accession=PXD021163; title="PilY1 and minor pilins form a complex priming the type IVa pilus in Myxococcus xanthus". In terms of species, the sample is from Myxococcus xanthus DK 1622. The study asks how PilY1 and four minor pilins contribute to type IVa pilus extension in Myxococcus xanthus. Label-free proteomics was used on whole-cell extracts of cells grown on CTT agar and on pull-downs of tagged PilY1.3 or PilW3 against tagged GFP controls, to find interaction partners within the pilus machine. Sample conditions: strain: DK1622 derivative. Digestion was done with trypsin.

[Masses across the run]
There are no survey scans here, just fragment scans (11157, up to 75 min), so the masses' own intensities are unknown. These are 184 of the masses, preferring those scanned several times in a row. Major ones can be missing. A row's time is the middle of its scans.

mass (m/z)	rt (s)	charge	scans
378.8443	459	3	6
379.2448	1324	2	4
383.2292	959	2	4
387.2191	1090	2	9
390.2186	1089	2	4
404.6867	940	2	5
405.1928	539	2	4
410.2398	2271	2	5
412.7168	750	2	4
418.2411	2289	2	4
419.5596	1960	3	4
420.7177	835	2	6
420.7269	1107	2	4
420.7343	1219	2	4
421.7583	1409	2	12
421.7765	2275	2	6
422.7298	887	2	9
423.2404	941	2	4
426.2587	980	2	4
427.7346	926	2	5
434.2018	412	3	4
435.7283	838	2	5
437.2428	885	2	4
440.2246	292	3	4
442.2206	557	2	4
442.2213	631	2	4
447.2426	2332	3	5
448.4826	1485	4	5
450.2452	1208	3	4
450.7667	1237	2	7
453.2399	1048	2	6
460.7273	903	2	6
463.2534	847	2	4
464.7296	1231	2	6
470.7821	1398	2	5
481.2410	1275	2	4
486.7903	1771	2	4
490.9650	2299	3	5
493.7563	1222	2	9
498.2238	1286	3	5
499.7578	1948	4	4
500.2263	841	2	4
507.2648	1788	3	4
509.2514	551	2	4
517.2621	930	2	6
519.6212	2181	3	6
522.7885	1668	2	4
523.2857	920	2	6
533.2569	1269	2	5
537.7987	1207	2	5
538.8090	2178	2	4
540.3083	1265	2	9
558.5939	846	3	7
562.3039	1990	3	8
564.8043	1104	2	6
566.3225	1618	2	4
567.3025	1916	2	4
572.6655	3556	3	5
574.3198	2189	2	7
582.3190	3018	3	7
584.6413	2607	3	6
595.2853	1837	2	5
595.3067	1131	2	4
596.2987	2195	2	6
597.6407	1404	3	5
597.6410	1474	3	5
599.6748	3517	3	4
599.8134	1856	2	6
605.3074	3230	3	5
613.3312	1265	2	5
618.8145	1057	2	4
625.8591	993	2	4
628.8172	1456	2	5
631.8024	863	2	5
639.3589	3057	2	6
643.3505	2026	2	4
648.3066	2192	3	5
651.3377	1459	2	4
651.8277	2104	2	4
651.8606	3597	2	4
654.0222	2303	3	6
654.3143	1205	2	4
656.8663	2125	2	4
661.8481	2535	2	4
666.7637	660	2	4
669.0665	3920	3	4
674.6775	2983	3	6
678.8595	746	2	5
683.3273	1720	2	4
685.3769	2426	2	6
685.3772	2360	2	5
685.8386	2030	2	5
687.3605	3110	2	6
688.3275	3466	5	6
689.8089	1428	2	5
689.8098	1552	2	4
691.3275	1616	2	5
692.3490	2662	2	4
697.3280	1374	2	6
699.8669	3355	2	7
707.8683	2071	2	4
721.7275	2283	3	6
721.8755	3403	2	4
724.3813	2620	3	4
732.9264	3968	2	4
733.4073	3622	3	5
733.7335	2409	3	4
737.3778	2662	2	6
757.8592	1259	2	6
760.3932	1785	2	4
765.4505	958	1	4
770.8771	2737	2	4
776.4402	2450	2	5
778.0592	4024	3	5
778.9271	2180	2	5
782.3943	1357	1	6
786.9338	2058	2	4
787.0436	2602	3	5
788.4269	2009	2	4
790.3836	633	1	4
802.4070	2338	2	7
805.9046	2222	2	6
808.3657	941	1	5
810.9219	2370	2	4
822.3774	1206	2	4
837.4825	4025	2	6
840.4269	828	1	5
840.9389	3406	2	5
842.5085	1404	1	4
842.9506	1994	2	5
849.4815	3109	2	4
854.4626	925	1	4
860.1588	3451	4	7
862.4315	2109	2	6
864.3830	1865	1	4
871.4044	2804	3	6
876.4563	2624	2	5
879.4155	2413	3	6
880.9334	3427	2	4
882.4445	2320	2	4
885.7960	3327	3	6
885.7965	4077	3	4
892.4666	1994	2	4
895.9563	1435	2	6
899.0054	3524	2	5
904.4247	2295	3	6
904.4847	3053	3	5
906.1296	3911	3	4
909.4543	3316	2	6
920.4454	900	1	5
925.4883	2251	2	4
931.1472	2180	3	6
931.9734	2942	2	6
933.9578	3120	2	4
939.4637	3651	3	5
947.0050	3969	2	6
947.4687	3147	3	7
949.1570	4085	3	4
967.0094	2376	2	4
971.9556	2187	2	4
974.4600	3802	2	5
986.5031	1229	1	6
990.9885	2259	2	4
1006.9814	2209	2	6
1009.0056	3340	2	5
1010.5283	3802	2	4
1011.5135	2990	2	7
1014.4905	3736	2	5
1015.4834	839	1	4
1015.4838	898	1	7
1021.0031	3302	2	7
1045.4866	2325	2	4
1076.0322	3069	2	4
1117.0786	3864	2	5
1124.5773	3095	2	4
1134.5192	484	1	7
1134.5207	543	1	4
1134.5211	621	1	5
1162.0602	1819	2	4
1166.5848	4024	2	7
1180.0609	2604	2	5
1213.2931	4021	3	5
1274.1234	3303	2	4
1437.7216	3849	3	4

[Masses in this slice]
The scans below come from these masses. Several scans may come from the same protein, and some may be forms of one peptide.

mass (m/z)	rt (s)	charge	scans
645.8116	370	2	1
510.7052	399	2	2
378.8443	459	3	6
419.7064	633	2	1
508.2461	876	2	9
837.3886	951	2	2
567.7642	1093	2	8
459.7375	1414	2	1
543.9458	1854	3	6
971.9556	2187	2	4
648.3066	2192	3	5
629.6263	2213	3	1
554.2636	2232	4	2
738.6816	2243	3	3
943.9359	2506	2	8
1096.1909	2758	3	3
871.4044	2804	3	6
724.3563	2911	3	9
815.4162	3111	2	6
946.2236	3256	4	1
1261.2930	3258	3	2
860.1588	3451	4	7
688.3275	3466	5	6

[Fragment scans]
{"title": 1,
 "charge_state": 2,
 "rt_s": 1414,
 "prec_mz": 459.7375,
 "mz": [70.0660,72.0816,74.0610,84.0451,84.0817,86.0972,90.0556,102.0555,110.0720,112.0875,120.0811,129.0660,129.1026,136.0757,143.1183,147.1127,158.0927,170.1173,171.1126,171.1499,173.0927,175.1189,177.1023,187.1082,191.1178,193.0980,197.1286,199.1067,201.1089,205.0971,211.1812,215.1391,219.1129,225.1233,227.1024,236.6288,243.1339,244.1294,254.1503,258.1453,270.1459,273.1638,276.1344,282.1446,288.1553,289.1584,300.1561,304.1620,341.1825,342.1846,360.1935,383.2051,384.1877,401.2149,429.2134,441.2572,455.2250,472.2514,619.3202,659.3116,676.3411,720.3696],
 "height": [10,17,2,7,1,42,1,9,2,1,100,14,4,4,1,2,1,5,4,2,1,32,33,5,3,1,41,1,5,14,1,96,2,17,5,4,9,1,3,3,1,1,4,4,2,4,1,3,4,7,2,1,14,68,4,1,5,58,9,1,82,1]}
Top hit: EIGFAPER (99%)
Fragment assignments:
70.0660,P immonium
84.0451,E-18 immonium
86.0972,L/I immonium
102.0555,a1
112.0875,R-17 immonium
120.0811,F immonium
143.1183,int. IG-28
158.0927,y1-17
171.1126,int. IG
175.1189,y1
177.1023,int. GF-28
191.1178,int. FA-28
199.1067,int. PE-28
205.0971,int. GF
215.1391,a2
219.1129,int. FA
225.1233,b2-18
227.1024,int. PE
236.6288,y4^2
243.1339,b2
276.1344,int. GFA
282.1446,b3-18
300.1561,b3
304.1620,y2
383.2051,y3-18
384.1877,y3-17
401.2149,y3
429.2134,b4-18
455.2250,y4-17
472.2514,y4
619.3202,y5
659.3116,y6-17
676.3411,y6

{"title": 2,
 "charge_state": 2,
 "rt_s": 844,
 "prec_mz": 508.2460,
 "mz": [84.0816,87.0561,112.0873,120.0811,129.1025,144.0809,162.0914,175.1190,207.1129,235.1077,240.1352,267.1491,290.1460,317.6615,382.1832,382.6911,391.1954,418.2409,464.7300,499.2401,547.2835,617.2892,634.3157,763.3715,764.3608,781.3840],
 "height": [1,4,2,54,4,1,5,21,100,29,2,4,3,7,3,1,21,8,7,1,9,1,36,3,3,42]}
Top hit: SFFSEKDR (99%)
Fragment assignments:
84.0816,K-17 immonium
112.0873,R-17 immonium
120.0811,F immonium
175.1190,y1
207.1129,a2
235.1077,b2
290.1460,y2
317.6615,y5^2
391.1954,y6^2
418.2409,y3
464.7300,y7^2
499.2401,parent-18^2
547.2835,y4
617.2892,y5-17
634.3157,y5
763.3715,y6-18
764.3608,y6-17
781.3840,y6

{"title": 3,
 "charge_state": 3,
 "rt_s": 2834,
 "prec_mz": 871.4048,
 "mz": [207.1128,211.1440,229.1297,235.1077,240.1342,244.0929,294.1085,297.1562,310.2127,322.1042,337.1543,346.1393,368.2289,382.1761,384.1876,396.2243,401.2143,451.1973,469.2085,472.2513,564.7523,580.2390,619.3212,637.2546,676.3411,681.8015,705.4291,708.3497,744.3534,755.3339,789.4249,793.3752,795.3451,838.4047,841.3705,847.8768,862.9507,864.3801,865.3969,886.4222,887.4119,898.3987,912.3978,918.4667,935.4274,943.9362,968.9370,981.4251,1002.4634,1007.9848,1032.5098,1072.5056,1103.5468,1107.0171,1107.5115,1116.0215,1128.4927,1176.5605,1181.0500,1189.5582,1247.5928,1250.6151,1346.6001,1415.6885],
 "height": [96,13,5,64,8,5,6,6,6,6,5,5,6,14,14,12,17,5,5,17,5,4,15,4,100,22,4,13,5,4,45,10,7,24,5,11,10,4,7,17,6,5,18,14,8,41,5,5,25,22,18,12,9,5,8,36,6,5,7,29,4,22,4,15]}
Compared with scan 2, this peptide measures about 1596.72 Da heavier. Recurring here: scan 2's b2. Shifted by that mass, divided by the ion's charge: that scan's y5^2 to 1116.0215 (y19^2 here), y6^2 to 1189.5582 (y20^2 here).
Top hit: SFFSEKDRYSDFANEIGFAPER (99%)
Fragment assignments:
207.1128,a2
235.1077,b2
244.0929,int. NE
382.1761,b3
384.1876,y3-17
401.2143,y3
451.1973,b4-18
469.2085,b4
472.2513,y4
580.2390,b5-18
619.3212,y5
676.3411,y6
681.8015,b11^2
744.3534,y19^3
755.3339,b12^2
789.4249,y7
793.3752,y20^3
841.3705,b7
847.8768,b14^2
865.3969,parent-18^3
886.4222,y15^2
912.3978,b15^2
918.4667,y8
935.4274,y16-17^2
943.9362,y16^2
968.9370,b16^2
1007.9848,y17^2
1032.5098,y9
1072.5056,y18^2
1103.5468,y10
1107.0171,y19-18^2
1107.5115,y19-17^2
1116.0215,y19^2
1181.0500,y20-17^2
1189.5582,y20^2
1250.6151,y11

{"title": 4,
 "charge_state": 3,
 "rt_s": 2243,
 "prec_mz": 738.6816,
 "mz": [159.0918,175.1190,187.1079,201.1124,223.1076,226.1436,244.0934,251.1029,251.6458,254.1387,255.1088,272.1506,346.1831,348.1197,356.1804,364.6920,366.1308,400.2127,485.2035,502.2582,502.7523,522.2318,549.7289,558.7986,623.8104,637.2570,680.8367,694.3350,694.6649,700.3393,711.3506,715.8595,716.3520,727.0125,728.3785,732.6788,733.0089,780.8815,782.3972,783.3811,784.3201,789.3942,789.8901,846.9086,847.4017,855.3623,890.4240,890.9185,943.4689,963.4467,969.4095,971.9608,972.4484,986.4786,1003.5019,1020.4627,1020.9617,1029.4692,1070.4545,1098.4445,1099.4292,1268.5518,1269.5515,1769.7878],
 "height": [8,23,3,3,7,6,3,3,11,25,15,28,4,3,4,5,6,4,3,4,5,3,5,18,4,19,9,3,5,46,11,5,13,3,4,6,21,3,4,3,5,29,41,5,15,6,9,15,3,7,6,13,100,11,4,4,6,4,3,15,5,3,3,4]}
Top hit: DRYSDFANEIGFAPERGNR (99%)
Fragment assignments:
175.1190,y1
223.1076,int. YS-28
244.0934,int. NE
251.1029,int. YS
251.6458,y4^2
255.1088,b2-17
346.1831,y3
348.1197,int. YSD-18
356.1804,y6-17^2
364.6920,y6^2
366.1308,int. YSD
400.2127,y7^2
485.2035,b8^2
502.2582,y9^2
522.2318,b4
549.7289,b9^2
558.7986,y10^2
637.2570,b5
700.3393,y18^3
711.3506,y6-17
715.8595,y13^2
728.3785,y6
732.6788,parent-18^3
733.0089,parent-17^3
780.8815,y14-17^2
782.3972,y7-17
784.3201,b6
789.3942,y14^2
789.8901,y14^2 M+1
846.9086,y15^2
855.3623,b7
890.4240,y16^2
890.9185,y16^2 M+1
963.4467,b17^2
969.4095,b8
971.9608,y17^2
986.4786,y9-17
1003.5019,y9
1020.4627,b18^2
1020.9617,b18^2 M+1
1070.4545,a9
1098.4445,b9
1268.5518,b11
1269.5515,b11 M+1

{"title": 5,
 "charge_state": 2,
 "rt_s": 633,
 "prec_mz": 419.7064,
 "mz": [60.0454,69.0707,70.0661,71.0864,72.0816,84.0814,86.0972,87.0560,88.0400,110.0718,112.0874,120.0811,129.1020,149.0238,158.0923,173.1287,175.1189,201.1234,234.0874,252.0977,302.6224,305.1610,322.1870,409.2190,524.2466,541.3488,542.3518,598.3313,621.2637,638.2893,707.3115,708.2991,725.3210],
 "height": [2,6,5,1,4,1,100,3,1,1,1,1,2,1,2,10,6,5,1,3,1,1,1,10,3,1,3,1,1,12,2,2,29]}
Top hit: ISNDSFR (99%)
Fragment assignments:
60.0454,S immonium
86.0972,L/I immonium
87.0560,N immonium
88.0400,D immonium
112.0874,R-17 immonium
120.0811,F immonium
158.0923,y1-17
173.1287,a2
175.1189,y1
201.1234,b2
305.1610,y2-17
322.1870,y2
409.2190,y3
524.2466,y4
621.2637,y5-17
638.2893,y5
707.3115,y6-18
708.2991,y6-17
725.3210,y6

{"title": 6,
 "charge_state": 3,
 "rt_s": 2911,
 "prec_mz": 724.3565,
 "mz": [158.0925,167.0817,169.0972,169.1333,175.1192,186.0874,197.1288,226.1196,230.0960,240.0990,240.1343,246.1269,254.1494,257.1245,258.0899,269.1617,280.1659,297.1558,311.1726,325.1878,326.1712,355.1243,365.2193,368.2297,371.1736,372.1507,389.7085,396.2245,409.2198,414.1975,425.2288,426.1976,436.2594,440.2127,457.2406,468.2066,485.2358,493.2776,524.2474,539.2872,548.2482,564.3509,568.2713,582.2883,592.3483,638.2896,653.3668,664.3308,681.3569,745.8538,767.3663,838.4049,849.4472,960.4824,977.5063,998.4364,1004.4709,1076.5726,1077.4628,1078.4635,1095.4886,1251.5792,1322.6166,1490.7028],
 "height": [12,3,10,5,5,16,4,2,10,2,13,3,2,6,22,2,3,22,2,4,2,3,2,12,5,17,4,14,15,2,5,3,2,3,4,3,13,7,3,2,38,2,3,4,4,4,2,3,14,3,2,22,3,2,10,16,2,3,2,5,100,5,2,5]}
Relative to scan 5, this peptide measures about 1332.65 Da heavier. Recurring here: scan 5's y1, y3, y4 and y5.
Top hit: NAADLPVPAAGVPC(+57.02)ISNDSFR (99%)
Fragment assignments:
158.0925,a2
169.0972,int. PA
169.1333,int. PV-28
175.1192,y1
186.0874,b2
197.1288,int. PV
230.0960,int. PC(+57.02)-28
240.0990,b3-17
240.1343,int. PAA
254.1494,int. GVP
257.1245,b3
258.0899,int. PC(+57.02)
297.1558,int. PAAG
325.1878,int. AGVP
326.1712,int. DLP
355.1243,b4-17
365.2193,int. PVPA
371.1736,int. PC(+57.02)I
372.1507,b4
396.2245,int. PAAGV
409.2198,y3
457.2406,a5
468.2066,b5-17
485.2358,b5
493.2776,int. PVPAAG
524.2474,y4
548.2482,y9^2
582.2883,b6
638.2896,y5
653.3668,a7
664.3308,b7-17
681.3569,b7
745.8538,y14^2
838.4049,y7
849.4472,b9
960.4824,b11-17
977.5063,b11
998.4364,y8
1076.5726,b12
1078.4635,y9-17
1095.4886,y9
1251.5792,y11
1322.6166,y12
1490.7028,y14

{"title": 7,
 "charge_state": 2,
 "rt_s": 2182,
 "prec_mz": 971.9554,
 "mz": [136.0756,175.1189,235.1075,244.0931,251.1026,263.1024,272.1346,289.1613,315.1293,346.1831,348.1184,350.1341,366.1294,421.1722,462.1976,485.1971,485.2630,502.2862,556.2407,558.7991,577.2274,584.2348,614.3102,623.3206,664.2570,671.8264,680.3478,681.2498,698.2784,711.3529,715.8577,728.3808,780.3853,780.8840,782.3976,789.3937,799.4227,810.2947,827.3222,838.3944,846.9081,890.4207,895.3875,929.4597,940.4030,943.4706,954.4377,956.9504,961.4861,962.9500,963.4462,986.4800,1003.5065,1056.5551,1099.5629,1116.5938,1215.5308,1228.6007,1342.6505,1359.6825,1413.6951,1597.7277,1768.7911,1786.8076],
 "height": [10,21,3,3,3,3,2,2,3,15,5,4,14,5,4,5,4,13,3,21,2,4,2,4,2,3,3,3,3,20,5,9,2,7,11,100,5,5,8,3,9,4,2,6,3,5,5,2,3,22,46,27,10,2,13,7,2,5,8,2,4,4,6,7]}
Relative to scan 4, this peptide measures about 271.13 Da lighter. Shared peaks include that scan's y3, y6, y9, y10^2, y13^2, y14^2, y15^2 and y16^2. Moved by the same mass: that scan's b4 to 251.1026 (b2 here), b5 to 366.1294 (b3 here), b7 to 584.2348 (b5 here), b8 to 698.2784 (b6 here), b9 to 827.3222 (b7 here).
Top hit: YSDFANEIGFAPERGNR (99%)
Fragment assignments:
136.0756,Y immonium
175.1189,y1
235.1075,int. DF-28
244.0931,int. NE
251.1026,b2
263.1024,int. DF
272.1346,y2-17
289.1613,y2
315.1293,int. ANE
346.1831,y3
348.1184,b3-18
350.1341,int. SDF
366.1294,b3
421.1722,int. SDFA
462.1976,int. FANE
485.2630,y4-17
502.2862,y4
556.2407,a5
558.7991,y10^2
584.2348,b5
623.3206,y11^2
671.8264,y12-17^2
680.3478,y12^2
681.2498,b6-17
698.2784,b6
711.3529,y6-17
715.8577,y13^2
728.3808,y6
780.3853,y14-18^2
780.8840,y14-17^2
782.3976,y7-17
789.3937,y14^2
799.4227,y7
810.2947,b7-17
827.3222,b7
838.3944,y15-17^2
846.9081,y15^2
890.4207,y16^2
929.4597,y8-17
940.4030,b8
962.9500,parent-18^2
963.4462,parent-17^2
986.4800,y9-17
1003.5065,y9
1099.5629,y10-17
1116.5938,y10
1215.5308,b11
1228.6007,y11-17
1342.6505,y12-17
1359.6825,y12
1413.6951,y13-17
1597.7277,b14
1768.7911,b16

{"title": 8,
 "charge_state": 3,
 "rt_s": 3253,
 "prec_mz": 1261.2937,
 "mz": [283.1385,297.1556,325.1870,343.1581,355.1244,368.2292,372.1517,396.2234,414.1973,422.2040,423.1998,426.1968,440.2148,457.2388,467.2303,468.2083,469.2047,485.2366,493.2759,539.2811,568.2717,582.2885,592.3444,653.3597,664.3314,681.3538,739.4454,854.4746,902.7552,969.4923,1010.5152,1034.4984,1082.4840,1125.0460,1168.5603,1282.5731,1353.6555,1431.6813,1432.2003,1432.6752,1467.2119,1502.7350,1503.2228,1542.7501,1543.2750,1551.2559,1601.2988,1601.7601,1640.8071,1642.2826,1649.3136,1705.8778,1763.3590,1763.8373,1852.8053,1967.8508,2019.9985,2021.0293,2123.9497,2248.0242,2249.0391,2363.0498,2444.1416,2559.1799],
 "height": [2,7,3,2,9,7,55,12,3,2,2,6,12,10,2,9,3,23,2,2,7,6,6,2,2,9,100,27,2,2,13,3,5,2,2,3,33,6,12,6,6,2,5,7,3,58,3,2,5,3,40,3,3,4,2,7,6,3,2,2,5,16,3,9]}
Relative to scan 6, the neutral mass is about 1610.81 Da heavier. Shared peaks include that scan's b4, b5, b6 and b7. Moved by the same mass, divided by the ion's charge: scan 6's y3 to 2019.9985 (y19 here), y9^2 to 1353.6555 (y25^2 here), y14^2 to 1551.2559 (y30^2 here).
Top hit: NAADLPVPAAGVPC(+57.02)ISNDSFRFGANSAIDDPTPVVAR (90%)
Fragment assignments:
297.1556,int. PAAG
325.1870,int. AGVP
355.1244,b4-17
372.1517,b4
396.2234,int. PAAGV
457.2388,a5
467.2303,b5-18
468.2083,b5-17
485.2366,b5
493.2759,int. PVPAAG
582.2885,b6
653.3597,a7
664.3314,b7-17
681.3538,b7
739.4454,y7
854.4746,y8
969.4923,y9
1010.5152,y19^2
1125.0460,y21^2
1168.5603,y22^2
1353.6555,y25^2
1431.6813,y27^2
1467.2119,y28^2
1502.7350,y29^2
1542.7501,y30-17^2
1551.2559,y30^2
1640.8071,y32-17^2
1649.3136,y32^2
1705.8778,y33^2
1763.3590,y34^2
2019.9985,y19

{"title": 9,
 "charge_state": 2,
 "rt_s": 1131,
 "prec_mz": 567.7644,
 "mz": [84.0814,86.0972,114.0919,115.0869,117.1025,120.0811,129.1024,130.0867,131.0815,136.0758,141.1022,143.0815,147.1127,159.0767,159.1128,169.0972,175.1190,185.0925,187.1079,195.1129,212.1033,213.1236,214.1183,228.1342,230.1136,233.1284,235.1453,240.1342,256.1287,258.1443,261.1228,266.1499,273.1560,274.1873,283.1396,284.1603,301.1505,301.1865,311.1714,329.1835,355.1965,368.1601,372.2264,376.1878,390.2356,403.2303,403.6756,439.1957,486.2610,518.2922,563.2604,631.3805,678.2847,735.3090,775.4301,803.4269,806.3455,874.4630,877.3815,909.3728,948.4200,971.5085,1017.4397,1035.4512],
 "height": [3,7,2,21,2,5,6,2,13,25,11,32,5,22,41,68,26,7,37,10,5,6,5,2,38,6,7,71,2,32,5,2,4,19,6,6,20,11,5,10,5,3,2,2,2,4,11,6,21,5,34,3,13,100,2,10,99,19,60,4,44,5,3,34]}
Top hit: VSAAAGDC(+57.02)EVR (99%)
Fragment assignments:
115.0869,int. AA-28
131.0815,int. SA-28
143.0815,int. AA
159.0767,int. SA
159.1128,a2
169.0972,b2-18
175.1190,y1
187.1079,b2
212.1033,int. SAA-18
214.1183,int. AAA
230.1136,int. SAA
240.1342,b3-18
258.1443,b3
274.1873,y2
301.1505,int. SAAA
301.1865,a4
311.1714,b4-18
329.1835,b4
368.1601,y6^2
403.2303,y3
403.6756,y7^2
439.1957,y8^2
563.2604,y4
678.2847,y5
735.3090,y6
806.3455,y7
877.3815,y8
948.4200,y9
1017.4397,y10-18
1035.4512,y10

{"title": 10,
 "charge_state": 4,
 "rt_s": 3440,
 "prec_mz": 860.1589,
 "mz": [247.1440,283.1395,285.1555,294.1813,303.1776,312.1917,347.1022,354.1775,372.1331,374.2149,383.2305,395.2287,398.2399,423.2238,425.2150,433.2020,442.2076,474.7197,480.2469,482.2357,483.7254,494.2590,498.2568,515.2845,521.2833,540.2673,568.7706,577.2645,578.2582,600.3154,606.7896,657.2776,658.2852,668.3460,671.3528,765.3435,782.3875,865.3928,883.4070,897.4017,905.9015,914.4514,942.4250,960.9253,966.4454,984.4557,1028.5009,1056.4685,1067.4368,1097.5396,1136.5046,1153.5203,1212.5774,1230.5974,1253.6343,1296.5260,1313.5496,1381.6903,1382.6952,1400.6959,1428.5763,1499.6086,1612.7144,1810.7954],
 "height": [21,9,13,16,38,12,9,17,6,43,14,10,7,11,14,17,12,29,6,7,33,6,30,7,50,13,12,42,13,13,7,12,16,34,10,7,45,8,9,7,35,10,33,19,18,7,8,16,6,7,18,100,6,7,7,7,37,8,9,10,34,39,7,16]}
Top hit: FVPQGAAGWNTTLGVQPTIADC(+57.02)PNC(+57.02)NFFAGAR (99%)
Fragment assignments:
247.1440,b2
283.1395,int. PQG
285.1555,int. GVQ
294.1813,int. PTI-18
303.1776,y3
312.1917,int. PTI
347.1022,int. ADC(+57.02)
354.1775,int. PQGA
372.1331,int. C(+57.02)PN
374.2149,y4
383.2305,int. PTIA
398.2399,int. LGVQ
425.2150,int. PQGAA
482.2357,int. PQGAAG
498.2568,int. PTIAD
521.2833,y5
577.2645,y10^2
600.3154,b6
657.2776,y11^2
658.2852,int. PTIADC(+57.02)
668.3460,y6
671.3528,b7
782.3875,y7
905.9015,y16^2
914.4514,b9
942.4250,y8
960.9253,y17-18^2
1028.5009,b10
1056.4685,y9
1136.5046,y10-17
1153.5203,y10
1212.5774,b12-18
1230.5974,b12
1296.5260,y11-17
1313.5496,y11
1382.6952,b14-18
1400.6959,b14
1428.5763,y12
1499.6086,y13
1612.7144,y14
1810.7954,y16

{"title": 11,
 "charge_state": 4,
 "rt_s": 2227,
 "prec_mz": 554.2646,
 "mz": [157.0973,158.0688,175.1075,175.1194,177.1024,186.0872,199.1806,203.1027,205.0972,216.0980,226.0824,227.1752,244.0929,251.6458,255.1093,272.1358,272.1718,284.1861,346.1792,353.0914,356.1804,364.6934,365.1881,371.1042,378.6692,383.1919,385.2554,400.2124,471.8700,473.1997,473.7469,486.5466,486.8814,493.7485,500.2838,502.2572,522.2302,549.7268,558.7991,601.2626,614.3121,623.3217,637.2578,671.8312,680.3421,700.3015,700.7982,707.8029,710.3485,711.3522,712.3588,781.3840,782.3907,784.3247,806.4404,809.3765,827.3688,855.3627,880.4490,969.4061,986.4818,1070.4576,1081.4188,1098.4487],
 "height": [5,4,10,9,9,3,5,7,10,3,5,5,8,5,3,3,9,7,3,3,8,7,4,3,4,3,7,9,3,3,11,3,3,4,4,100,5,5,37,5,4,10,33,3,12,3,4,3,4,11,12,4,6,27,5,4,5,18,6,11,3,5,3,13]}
Same neutral mass as scan 4, at another charge and at about the same time. Recurring here: that scan's b9^2, y1, y3, y4^2, y6^2, y7^2, y9^2 and y10^2.
Top hit: DRYSDFANEIGFAPERGNR (99%)
Fragment assignments:
175.1194,y1
177.1024,int. GF-28
186.0872,int. AN
205.0972,int. GF
216.0980,int. NE-28
226.0824,int. NE-18
244.0929,int. NE
251.6458,y4^2
255.1093,b2-17
272.1358,b2
346.1792,y3
356.1804,y6-17^2
364.6934,y6^2
400.2124,y7^2
473.7469,y8^2
493.7485,y9-17^2
502.2572,y9^2
522.2302,b4
549.7268,b9^2
558.7991,y10^2
623.3217,y11^2
637.2578,b5
671.8312,y12-17^2
680.3421,y12^2
711.3522,y6-17
782.3907,y7-17
784.3247,b6
827.3688,a7
855.3627,b7
969.4061,b8
986.4818,y9-17
1070.4576,a9
1081.4188,b9-17
1098.4487,b9

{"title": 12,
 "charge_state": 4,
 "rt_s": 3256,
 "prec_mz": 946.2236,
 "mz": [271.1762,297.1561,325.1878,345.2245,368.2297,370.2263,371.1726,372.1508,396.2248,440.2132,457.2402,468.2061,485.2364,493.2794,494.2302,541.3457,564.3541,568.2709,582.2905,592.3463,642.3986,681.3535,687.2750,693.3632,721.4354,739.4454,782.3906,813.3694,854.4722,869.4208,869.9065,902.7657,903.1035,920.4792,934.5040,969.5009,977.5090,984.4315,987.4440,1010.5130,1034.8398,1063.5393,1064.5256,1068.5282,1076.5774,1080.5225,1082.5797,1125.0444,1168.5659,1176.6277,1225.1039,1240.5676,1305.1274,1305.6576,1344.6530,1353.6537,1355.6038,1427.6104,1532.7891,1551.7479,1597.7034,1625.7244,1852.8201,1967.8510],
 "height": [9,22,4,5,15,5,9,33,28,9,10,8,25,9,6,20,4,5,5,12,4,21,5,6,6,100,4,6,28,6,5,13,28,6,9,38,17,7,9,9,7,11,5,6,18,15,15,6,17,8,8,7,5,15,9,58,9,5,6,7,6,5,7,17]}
The same neutral mass as scan 8, in a different charge state and at about the same time. The peaks in common include that scan's b7, y7, y8, y9, y19^2, y21^2, y22^2 and y25^2.
Top hit: NAADLPVPAAGVPC(+57.02)ISNDSFRFGANSAIDDPTPVVAR (99%)
Fragment assignments:
271.1762,y5^2
297.1561,int. PAAG
325.1878,int. AGVP
345.2245,y3
370.2263,y7^2
371.1726,int. PC(+57.02)I
372.1508,b4
396.2248,int. PAAGV
457.2402,a5
468.2061,b5-17
485.2364,b5
493.2794,int. PVPAAG
541.3457,y5
582.2905,b6
642.3986,y6
681.3535,b7
687.2750,int. PC(+57.02)ISND
721.4354,y7-18
739.4454,y7
854.4722,y8
902.7657,y25^3
903.1035,y25^3 M+1
920.4792,b10
969.5009,y9
977.5090,b11
1010.5130,y19^2
1068.5282,b21-17^2
1076.5774,b12
1082.5797,y10
1125.0444,y21^2
1168.5659,y22^2
1225.1039,y23^2
1305.1274,y24^2
1344.6530,y25-18^2
1353.6537,y25^2

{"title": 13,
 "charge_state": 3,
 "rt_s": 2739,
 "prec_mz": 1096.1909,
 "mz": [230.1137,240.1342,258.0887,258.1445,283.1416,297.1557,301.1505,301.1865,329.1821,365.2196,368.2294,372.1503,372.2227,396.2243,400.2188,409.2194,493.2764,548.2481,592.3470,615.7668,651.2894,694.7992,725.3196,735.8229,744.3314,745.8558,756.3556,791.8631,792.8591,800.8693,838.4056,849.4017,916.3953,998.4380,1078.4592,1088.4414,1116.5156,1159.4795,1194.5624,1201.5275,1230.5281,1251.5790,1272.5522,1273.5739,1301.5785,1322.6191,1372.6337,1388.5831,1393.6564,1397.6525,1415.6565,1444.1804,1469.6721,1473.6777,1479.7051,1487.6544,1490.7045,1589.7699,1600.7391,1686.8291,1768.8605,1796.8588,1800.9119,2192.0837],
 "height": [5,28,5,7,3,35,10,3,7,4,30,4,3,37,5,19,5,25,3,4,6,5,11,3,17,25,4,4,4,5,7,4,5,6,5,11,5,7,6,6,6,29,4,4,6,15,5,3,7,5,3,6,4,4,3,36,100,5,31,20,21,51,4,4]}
Relative to scan 6, the neutral mass is about 1115.50 Da heavier. The peaks in common include scan 6's y3, y7, y8, y9^2, y11, y12, y14 and y14^2. Shifted by that mass: that scan's b2 to 1301.5785 (b13 here), b3 to 1372.6337 (b14 here), b4 to 1487.6544 (b15 here), b5 to 1600.7391 (b16 here), b7 to 1796.8588 (b18 here).
Top hit: VSAAAGDC(+57.02)EVRNAADLPVPAAGVPC(+57.02)ISNDSFR (99%)
Fragment assignments:
230.1137,int. SAA
240.1342,b3-18
258.0887,int. PC(+57.02)
258.1445,b3
297.1557,int. PAAG
301.1505,int. SAAA
301.1865,a4
329.1821,b4
365.2196,int. PVPA
372.1503,int. NAAD
372.2227,a5
396.2243,int. PAAGV
400.2188,b5
409.2194,y3
493.2764,int. PVPAAG
548.2481,y9^2
725.3196,y6
735.8229,b15-17^2
744.3314,b15^2
745.8558,y14^2
791.8631,b16-18^2
800.8693,b16^2
838.4056,y7
849.4017,b17^2
998.4380,y8
1078.4592,y9-17
1116.5156,b11
1194.5624,y10
1251.5790,y11
1301.5785,b13
1322.6191,y12
1372.6337,b14
1393.6564,y13
1415.6565,y26^2
1444.1804,y27^2
1473.6777,y14-17
1479.7051,y28^2
1487.6544,b15
1490.7045,y14
1589.7699,y15
1600.7391,b16
1686.8291,y16
1768.8605,a18
1796.8588,b18
2192.0837,b23

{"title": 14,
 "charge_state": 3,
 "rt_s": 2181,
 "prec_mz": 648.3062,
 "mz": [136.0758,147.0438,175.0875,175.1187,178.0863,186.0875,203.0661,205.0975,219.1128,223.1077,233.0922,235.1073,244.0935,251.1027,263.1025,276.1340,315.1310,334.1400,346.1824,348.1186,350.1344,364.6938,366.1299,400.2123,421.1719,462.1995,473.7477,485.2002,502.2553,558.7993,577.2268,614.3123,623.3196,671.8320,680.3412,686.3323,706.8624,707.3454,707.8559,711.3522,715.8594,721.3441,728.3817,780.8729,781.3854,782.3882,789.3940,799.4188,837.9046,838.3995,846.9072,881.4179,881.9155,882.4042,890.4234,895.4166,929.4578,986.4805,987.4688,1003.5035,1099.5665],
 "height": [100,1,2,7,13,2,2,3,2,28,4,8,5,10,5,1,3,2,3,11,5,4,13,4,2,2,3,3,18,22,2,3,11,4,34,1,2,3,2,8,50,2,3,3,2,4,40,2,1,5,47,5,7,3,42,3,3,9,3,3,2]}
The same neutral mass as scan 7, in a different charge state and at about the same time. Shared peaks include that scan's y9, y10^2, y11^2, y12^2, y13^2, y14^2, y15^2 and y16^2.
Top hit: YSDFANEIGFAPERGNR (99%)
Fragment assignments:
136.0758,Y immonium
175.1187,y1
186.0875,int. AN
203.0661,int. SD
205.0975,int. GF
219.1128,int. FA
223.1077,a2
233.0922,b2-18
235.1073,int. DF-28
244.0935,int. NE
251.1027,b2
263.1025,int. DF
276.1340,int. GFA
315.1310,int. ANE
334.1400,int. DFA
346.1824,y3
348.1186,b3-18
350.1344,int. SDF
364.6938,y6^2
366.1299,b3
400.2123,y7^2
421.1719,int. SDFA
462.1995,int. FANE
473.7477,y8^2
502.2553,y9^2
558.7993,y10^2
623.3196,y11^2
671.8320,y12-17^2
680.3412,y12^2
707.3454,y13-17^2
711.3522,y6-17
715.8594,y13^2
728.3817,y6
782.3882,y7-17
789.3940,y14^2
799.4188,y7
837.9046,y15-18^2
838.3995,y15-17^2
846.9072,y15^2
881.4179,y16-18^2
881.9155,y16-17^2
890.4234,y16^2
929.4578,y8-17
986.4805,y9-17
1003.5035,y9
1099.5665,y10-17

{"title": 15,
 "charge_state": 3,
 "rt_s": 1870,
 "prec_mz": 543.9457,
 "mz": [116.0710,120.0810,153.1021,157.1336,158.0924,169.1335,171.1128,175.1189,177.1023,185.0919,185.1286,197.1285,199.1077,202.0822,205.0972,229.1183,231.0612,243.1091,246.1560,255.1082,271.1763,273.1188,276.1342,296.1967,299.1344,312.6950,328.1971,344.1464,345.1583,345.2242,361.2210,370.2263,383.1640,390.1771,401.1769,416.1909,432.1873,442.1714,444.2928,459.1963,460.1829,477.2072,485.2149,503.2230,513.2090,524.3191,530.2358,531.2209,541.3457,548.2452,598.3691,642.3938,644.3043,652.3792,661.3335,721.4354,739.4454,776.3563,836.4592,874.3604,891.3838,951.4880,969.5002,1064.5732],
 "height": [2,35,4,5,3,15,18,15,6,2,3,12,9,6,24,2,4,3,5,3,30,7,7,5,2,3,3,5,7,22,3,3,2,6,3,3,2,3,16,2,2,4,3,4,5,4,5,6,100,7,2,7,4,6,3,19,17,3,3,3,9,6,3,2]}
Against scan 12, the neutral mass is about 2152.05 Da lighter. The peaks in common include that scan's y3, y5, y5^2, y6, y7, y7^2 and y9.
Top hit: FGANSAIDDPTPVVAR (99%)
Fragment assignments:
120.0810,F immonium
157.1336,int. AI-28
158.0924,y1-17
169.1335,int. PV-28
171.1128,int. VA
175.1189,y1
177.1023,a2
185.1286,int. AI
197.1285,int. PV
199.1077,int. PT
202.0822,int. NS
205.0972,b2
229.1183,int. ID
231.0612,int. DD
243.1091,int. GAN
246.1560,y2
255.1082,int. ANS-18
271.1763,y5^2
273.1188,int. ANS
276.1342,b3
296.1967,int. PVV
312.6950,y6-18^2
328.1971,y3-17
344.1464,int. IDD
345.2242,y3
361.2210,y7-18^2
370.2263,y7^2
390.1771,b4
444.2928,y4
459.1963,b5-18
460.1829,b5-17
477.2072,b5
524.3191,y5-17
530.2358,b6-18
531.2209,b6-17
541.3457,y5
548.2452,b6
642.3938,y6
644.3043,b7-17
661.3335,b7
721.4354,y7-18
739.4454,y7
776.3563,b8
836.4592,y8-18
874.3604,b9-17
891.3838,b9
951.4880,y9-18
969.5002,y9
1064.5732,y10-18

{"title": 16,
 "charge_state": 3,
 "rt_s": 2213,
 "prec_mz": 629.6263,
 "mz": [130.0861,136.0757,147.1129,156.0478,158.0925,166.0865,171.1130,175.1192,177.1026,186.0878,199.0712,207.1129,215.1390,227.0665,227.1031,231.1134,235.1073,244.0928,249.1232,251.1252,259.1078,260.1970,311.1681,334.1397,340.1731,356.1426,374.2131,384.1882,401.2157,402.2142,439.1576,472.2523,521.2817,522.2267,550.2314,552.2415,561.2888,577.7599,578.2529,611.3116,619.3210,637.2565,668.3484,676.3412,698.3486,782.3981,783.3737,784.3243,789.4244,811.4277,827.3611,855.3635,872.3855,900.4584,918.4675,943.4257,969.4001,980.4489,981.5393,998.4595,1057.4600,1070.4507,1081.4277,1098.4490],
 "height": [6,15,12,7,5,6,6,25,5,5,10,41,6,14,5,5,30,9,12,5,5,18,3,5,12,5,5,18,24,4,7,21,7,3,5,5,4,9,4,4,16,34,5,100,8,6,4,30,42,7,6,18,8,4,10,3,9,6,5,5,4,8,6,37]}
Compared with scan 4, the neutral mass is about 327.17 Da lighter. Recurring here: that scan's b4, b5, b6, b7, b8, b9 and y1. Moved by the same mass: that scan's y6 to 401.2157 (y3 here), y9 to 676.3412 (y6 here).
Top hit: DRYSDFANEIGFAPER (99%)
Fragment assignments:
136.0757,Y immonium
158.0925,y1-17
171.1130,int. IG
175.1192,y1
186.0878,int. AN
227.1031,int. PE
244.0928,int. NE
334.1397,int. DFA
384.1882,y3-17
401.2157,y3
472.2523,y4
522.2267,b4
619.3210,y5
637.2565,b5
676.3412,y6
784.3243,b6
789.4244,y7
855.3635,b7
900.4584,y8-18
918.4675,y8
969.4001,b8
1070.4507,a9
1081.4277,b9-17
1098.4490,b9

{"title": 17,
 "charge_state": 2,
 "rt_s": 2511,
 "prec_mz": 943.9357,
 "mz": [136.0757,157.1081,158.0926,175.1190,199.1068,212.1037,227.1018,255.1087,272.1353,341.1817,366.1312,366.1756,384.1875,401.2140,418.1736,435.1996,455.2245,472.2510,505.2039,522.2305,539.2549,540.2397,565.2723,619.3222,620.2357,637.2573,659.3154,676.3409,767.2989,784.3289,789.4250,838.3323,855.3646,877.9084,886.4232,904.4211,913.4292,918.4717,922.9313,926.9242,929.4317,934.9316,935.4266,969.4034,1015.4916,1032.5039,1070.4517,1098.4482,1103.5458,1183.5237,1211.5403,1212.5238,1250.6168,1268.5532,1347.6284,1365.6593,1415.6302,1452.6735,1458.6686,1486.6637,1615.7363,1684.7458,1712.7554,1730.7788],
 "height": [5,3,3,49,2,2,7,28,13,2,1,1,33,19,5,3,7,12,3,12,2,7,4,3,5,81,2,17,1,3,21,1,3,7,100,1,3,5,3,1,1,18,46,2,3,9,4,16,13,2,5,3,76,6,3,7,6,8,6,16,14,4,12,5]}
Same neutral mass as scan 16, in a different charge state, but 5 min later. Shared peaks include that scan's b9, y1, y3, y4, y5, y6, y7 and y8.
Top hit: DRYSDFANEIGFAPER (99%)
Fragment assignments:
136.0757,Y immonium
157.1081,y1-18
158.0926,y1-17
175.1190,y1
199.1068,int. PE-28
227.1018,int. PE
255.1087,b2-17
272.1353,b2
366.1312,int. YSD
384.1875,y3-17
401.2140,y3
418.1736,b3-17
435.1996,b3
455.2245,y4-17
472.2510,y4
505.2039,b4-17
522.2305,b4
619.3222,y5
620.2357,b5-17
637.2573,b5
659.3154,y6-17
676.3409,y6
767.2989,b6-17
784.3289,b6
789.4250,y7
838.3323,b7-17
855.3646,b7
877.9084,y15-17^2
886.4232,y15^2
918.4717,y8
934.9316,parent-18^2
935.4266,parent-17^2
969.4034,b8
1015.4916,y9-17
1032.5039,y9
1070.4517,a9
1098.4482,b9
1103.5458,y10
1211.5403,b10
1250.6168,y11
1268.5532,b11
1347.6284,y12-18
1415.6302,b12
1452.6735,y13
1458.6686,a13
1486.6637,b13
1615.7363,y14
1712.7554,b15

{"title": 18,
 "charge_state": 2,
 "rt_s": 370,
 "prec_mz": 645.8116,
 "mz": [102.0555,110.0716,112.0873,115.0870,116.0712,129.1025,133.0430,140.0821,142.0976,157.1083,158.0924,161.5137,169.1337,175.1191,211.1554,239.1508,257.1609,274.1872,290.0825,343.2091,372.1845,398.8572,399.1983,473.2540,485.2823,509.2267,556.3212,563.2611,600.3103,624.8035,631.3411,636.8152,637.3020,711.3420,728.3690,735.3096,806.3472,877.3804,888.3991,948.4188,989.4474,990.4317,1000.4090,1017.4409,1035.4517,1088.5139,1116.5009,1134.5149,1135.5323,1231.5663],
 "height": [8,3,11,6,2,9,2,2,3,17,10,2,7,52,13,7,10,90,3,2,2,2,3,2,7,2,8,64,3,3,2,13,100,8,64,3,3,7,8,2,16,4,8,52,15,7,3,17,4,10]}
Compared with scan 9, this peptide measures about 156.09 Da heavier. Recurring here: that scan's y1, y2, y4, y6, y7, y8, y9 and y10. Moved by the same mass: that scan's b2 to 343.2091 (b3 here), b4 to 485.2823 (b5 here).
Top hit: RVSAAAGDC(+57.02)EVR (99%)
Fragment assignments:
102.0555,E immonium
112.0873,R-17 immonium
133.0430,C(cam) immonium
157.1083,y1-18
158.0924,y1-17
175.1191,y1
239.1508,b2-17
257.1609,y2-17
274.1872,y2
290.0825,int. C(+57.02)E
343.2091,b3
485.2823,b5
509.2267,b10^2
556.3212,b6
563.2611,y4
636.8152,parent-18^2
637.3020,parent-17^2
711.3420,b8-17
728.3690,b8
735.3096,y6
806.3472,y7
877.3804,y8
888.3991,b9
948.4188,y9
989.4474,a10
1000.4090,b10-17
1017.4409,b10
1035.4517,y10
1088.5139,a11
1116.5009,b11
1134.5149,y11

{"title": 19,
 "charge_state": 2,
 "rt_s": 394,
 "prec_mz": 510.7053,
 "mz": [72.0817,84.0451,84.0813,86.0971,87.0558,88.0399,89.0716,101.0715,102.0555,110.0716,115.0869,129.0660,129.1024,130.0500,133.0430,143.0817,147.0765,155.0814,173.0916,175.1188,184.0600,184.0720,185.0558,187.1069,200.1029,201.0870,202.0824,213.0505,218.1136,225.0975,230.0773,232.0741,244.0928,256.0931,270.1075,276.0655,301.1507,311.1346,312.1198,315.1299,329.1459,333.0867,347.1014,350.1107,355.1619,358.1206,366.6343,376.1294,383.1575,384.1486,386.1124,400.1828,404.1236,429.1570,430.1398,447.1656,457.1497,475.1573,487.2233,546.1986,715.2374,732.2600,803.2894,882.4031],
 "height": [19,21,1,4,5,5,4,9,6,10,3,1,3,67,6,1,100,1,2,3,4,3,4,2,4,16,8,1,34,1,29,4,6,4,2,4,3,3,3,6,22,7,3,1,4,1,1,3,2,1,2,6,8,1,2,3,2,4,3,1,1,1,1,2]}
Top hit: NDVAC(+57.02)DGAAQ (99%)
Fragment assignments:
72.0817,V immonium
84.0451,Q-17 immonium
87.0558,a1
88.0399,D immonium
101.0715,Q immonium
115.0869,int. AA-28
129.0660,y1-18
130.0500,y1-17
133.0430,C(cam) immonium
143.0817,int. AA
147.0765,y1
200.1029,y2-18
201.0870,y2-17
202.0824,a2
213.0505,b2-17
218.1136,y2
230.0773,b2
232.0741,int. AC(+57.02)
244.0928,int. DGA
276.0655,int. C(+57.02)D
301.1507,a3
311.1346,b3-18
312.1198,b3-17
315.1299,int. DGAA
329.1459,b3
333.0867,int. C(+57.02)DG
347.1014,int. AC(+57.02)D
383.1575,b4-17
400.1828,b4
404.1236,int. AC(+57.02)DG
715.2374,b7-17
732.2600,b7

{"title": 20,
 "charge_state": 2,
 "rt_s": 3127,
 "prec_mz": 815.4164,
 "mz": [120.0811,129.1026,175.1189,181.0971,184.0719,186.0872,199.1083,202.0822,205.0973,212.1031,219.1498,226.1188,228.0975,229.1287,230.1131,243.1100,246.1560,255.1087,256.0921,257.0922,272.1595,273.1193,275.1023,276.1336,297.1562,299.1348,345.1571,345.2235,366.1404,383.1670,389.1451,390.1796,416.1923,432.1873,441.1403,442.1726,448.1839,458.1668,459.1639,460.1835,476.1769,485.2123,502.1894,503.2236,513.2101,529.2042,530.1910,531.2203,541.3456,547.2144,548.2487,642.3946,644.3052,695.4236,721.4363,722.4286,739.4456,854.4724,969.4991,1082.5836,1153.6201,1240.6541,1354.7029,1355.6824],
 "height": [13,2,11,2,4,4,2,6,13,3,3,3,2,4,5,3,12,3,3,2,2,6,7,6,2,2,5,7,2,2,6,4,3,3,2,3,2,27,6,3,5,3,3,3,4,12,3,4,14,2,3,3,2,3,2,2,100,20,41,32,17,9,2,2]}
The same neutral mass as scan 15, in a different charge state, but 21 min later. Shared peaks include scan 15's b6, y1, y2, y3, y5, y6, y7 and y9.
Top hit: FGANSAIDDPTPVVAR (99%)
Fragment assignments:
120.0811,F immonium
175.1189,y1
181.0971,int. PT-18
184.0719,int. NS-18
186.0872,int. AN
199.1083,int. PT
202.0822,int. NS
205.0973,b2
229.1287,y2-17
243.1100,int. GAN
246.1560,y2
255.1087,int. ANS-18
272.1595,int. SAI
273.1193,int. ANS
276.1336,b3
345.2235,y3
390.1796,b4
460.1835,b5-17
531.2203,b6-17
541.3456,y5
548.2487,b6
642.3946,y6
644.3052,b7-17
721.4363,y7-18
739.4456,y7
854.4724,y8
969.4991,y9
1082.5836,y10
1153.6201,y11
1240.6541,y12
1354.7029,y13

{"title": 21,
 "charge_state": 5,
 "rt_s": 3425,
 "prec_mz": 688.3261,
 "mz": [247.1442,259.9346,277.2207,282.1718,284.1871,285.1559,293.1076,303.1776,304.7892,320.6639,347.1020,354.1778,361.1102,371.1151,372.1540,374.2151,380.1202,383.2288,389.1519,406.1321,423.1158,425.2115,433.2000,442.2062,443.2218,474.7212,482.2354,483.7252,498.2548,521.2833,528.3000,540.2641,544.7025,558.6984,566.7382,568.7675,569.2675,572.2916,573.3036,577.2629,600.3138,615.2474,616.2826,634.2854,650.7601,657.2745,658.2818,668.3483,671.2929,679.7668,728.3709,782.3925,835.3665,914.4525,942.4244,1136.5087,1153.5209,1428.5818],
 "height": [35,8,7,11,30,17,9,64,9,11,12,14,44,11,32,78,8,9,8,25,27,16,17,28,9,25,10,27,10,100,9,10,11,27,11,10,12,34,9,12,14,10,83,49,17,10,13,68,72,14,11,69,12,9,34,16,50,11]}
Same neutral mass as scan 10, at another charge and at about the same time. Recurring here: scan 10's y5, y6, y7, y8, y10, y10^2, y11^2 and y12.
Top hit: FVPQGAAGWNTTLGVQPTIADC(+57.02)PNC(+57.02)NFFAGAR (90%)
Fragment assignments:
247.1442,b2
285.1559,int. GVQ
303.1776,y3
347.1020,int. ADC(+57.02)
354.1778,int. PQGA
374.2151,y4
383.2288,int. PTIA
425.2115,int. PQGAA
482.2354,int. PQGAAG
498.2548,int. PTIAD
521.2833,y5
577.2629,y10^2
600.3138,b6
657.2745,y11^2
658.2818,int. PTIADC(+57.02)
668.3483,y6
728.3709,b8
782.3925,y7
914.4525,b9
942.4244,y8
1153.5209,y10
1428.5818,y12

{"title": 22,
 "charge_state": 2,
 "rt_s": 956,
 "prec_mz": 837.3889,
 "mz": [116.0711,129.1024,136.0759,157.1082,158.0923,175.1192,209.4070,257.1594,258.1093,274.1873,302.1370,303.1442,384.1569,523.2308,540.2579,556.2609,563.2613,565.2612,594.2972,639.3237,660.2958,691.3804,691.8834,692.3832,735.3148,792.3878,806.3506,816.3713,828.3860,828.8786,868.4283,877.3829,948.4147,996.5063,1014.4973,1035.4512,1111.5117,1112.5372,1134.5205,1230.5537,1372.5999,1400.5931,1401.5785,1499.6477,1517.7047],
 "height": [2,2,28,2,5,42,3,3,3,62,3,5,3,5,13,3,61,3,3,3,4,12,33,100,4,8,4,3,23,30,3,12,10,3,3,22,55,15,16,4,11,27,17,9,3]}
Compared with scan 18, this peptide measures about 383.15 Da heavier. Shared peaks include scan 18's y2, y4, y6, y7, y8, y9, y10 and y11. Shifted by that mass: that scan's b5 to 868.4283 (b8 here), b8 to 1111.5117 (b11 here), b10 to 1400.5931 (b13 here), b11 to 1499.6477 (b14 here).
Top hit: YGYRVSAAAGDC(+57.02)EVR (99%)
Fragment assignments:
136.0759,Y immonium
157.1082,y1-18
158.0923,y1-17
175.1192,y1
257.1594,y2-17
274.1873,y2
384.1569,b3
523.2308,b4-17
540.2579,b4
556.2609,b11^2
563.2613,y4
639.3237,b5
735.3148,y6
806.3506,y7
828.3860,parent-18^2
828.8786,parent-17^2
868.4283,b8
877.3829,y8
948.4147,y9
996.5063,b10
1035.4512,y10
1111.5117,b11
1134.5205,y11
1372.5999,a13
1400.5931,b13
1499.6477,b14

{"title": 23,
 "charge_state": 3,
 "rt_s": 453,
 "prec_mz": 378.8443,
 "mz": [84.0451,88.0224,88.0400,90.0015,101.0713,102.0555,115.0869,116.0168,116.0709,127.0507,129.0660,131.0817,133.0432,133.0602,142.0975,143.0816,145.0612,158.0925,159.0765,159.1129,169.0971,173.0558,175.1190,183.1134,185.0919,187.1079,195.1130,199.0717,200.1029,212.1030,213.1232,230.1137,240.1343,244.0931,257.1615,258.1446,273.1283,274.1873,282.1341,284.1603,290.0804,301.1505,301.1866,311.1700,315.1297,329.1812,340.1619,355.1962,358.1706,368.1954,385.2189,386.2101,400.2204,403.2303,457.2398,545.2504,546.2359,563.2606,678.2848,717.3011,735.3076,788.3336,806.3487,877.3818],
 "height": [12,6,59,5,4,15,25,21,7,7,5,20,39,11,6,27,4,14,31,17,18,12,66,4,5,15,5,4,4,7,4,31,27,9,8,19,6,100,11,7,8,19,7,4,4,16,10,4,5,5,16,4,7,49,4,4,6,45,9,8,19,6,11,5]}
The same neutral mass as scan 9, at another charge, but 11 min earlier. Shared peaks include that scan's y1, y2, y3, y4, y5, y6, y7 and y8.
Top hit: VSAAAGDC(+57.02)EVR (99%)
Fragment assignments:
84.0451,E-18 immonium
88.0400,D immonium
101.0713,int. AG-28
102.0555,E immonium
115.0869,int. AA-28
129.0660,int. AG
131.0817,int. SA-28
133.0432,C(cam) immonium
143.0816,int. AA
145.0612,int. GD-28
158.0925,y1-17
159.0765,int. SA
159.1129,a2
169.0971,b2-18
173.0558,int. GD
175.1190,y1
187.1079,b2
200.1029,int. AAG
212.1030,int. SAA-18
230.1137,int. SAA
240.1343,b3-18
244.0931,int. AGD
257.1615,y2-17
258.1446,b3
273.1283,y4-18^2
274.1873,y2
282.1341,y4^2
290.0804,int. C(+57.02)E
301.1505,int. SAAA
301.1866,a4
311.1700,b4-18
315.1297,int. AAGD
329.1812,b4
385.2189,y3-18
400.2204,b5
403.2303,y3
457.2398,b6
545.2504,y4-18
546.2359,y4-17
563.2606,y4
678.2848,y5
717.3011,y6-18
735.3076,y6
788.3336,y7-18
806.3487,y7
877.3818,y8

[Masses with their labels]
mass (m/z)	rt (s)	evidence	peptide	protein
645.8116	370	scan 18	RVSAAAGDC(+57.02)EVR	pilA
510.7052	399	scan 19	NDVAC(+57.02)DGAAQ	pilA
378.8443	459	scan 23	VSAAAGDC(+57.02)EVR	pilA
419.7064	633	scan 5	ISNDSFR	pilA
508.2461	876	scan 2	SFFSEKDR	pilA
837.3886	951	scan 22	YGYRVSAAAGDC(+57.02)EVR	pilA
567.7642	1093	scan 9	VSAAAGDC(+57.02)EVR	pilA
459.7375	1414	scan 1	EIGFAPER	pilA
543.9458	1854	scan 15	FGANSAIDDPTPVVAR	pilA
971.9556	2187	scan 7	YSDFANEIGFAPERGNR	pilA
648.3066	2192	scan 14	YSDFANEIGFAPERGNR	pilA
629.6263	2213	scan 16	DRYSDFANEIGFAPER	pilA
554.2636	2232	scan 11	DRYSDFANEIGFAPERGNR	pilA
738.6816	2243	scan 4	DRYSDFANEIGFAPERGNR	pilA
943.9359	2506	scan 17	DRYSDFANEIGFAPER	pilA
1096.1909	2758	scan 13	VSAAAGDC(+57.02)EVRNAADLPVPAAGVPC(+57.02)ISNDSFR	pilA
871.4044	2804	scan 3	SFFSEKDRYSDFANEIGFAPER	pilA
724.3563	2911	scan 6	NAADLPVPAAGVPC(+57.02)ISNDSFR	pilA
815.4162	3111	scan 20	FGANSAIDDPTPVVAR	pilA
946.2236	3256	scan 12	NAADLPVPAAGVPC(+57.02)ISNDSFRFGANSAIDDPTPVVAR	pilA
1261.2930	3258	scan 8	NAADLPVPAAGVPC(+57.02)ISNDSFRFGANSAIDDPTPVVAR	pilA
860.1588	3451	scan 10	FVPQGAAGWNTTLGVQPTIADC(+57.02)PNC(+57.02)NFFAGAR	pilA
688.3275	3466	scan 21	FVPQGAAGWNTTLGVQPTIADC(+57.02)PNC(+57.02)NFFAGAR	pilA

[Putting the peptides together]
- Scans 1, 2, 3, 4, 5, 6, 7, 8, 9, 10, 11, 12, 13, 14, 15, 16, 17, 18, 19, 20, 21, 22 and 23: 16 peptides of Type IV major pilin protein PilA (pilA, Q59589). These scans cover residues 61-169 and 211-220 of its 220 residues.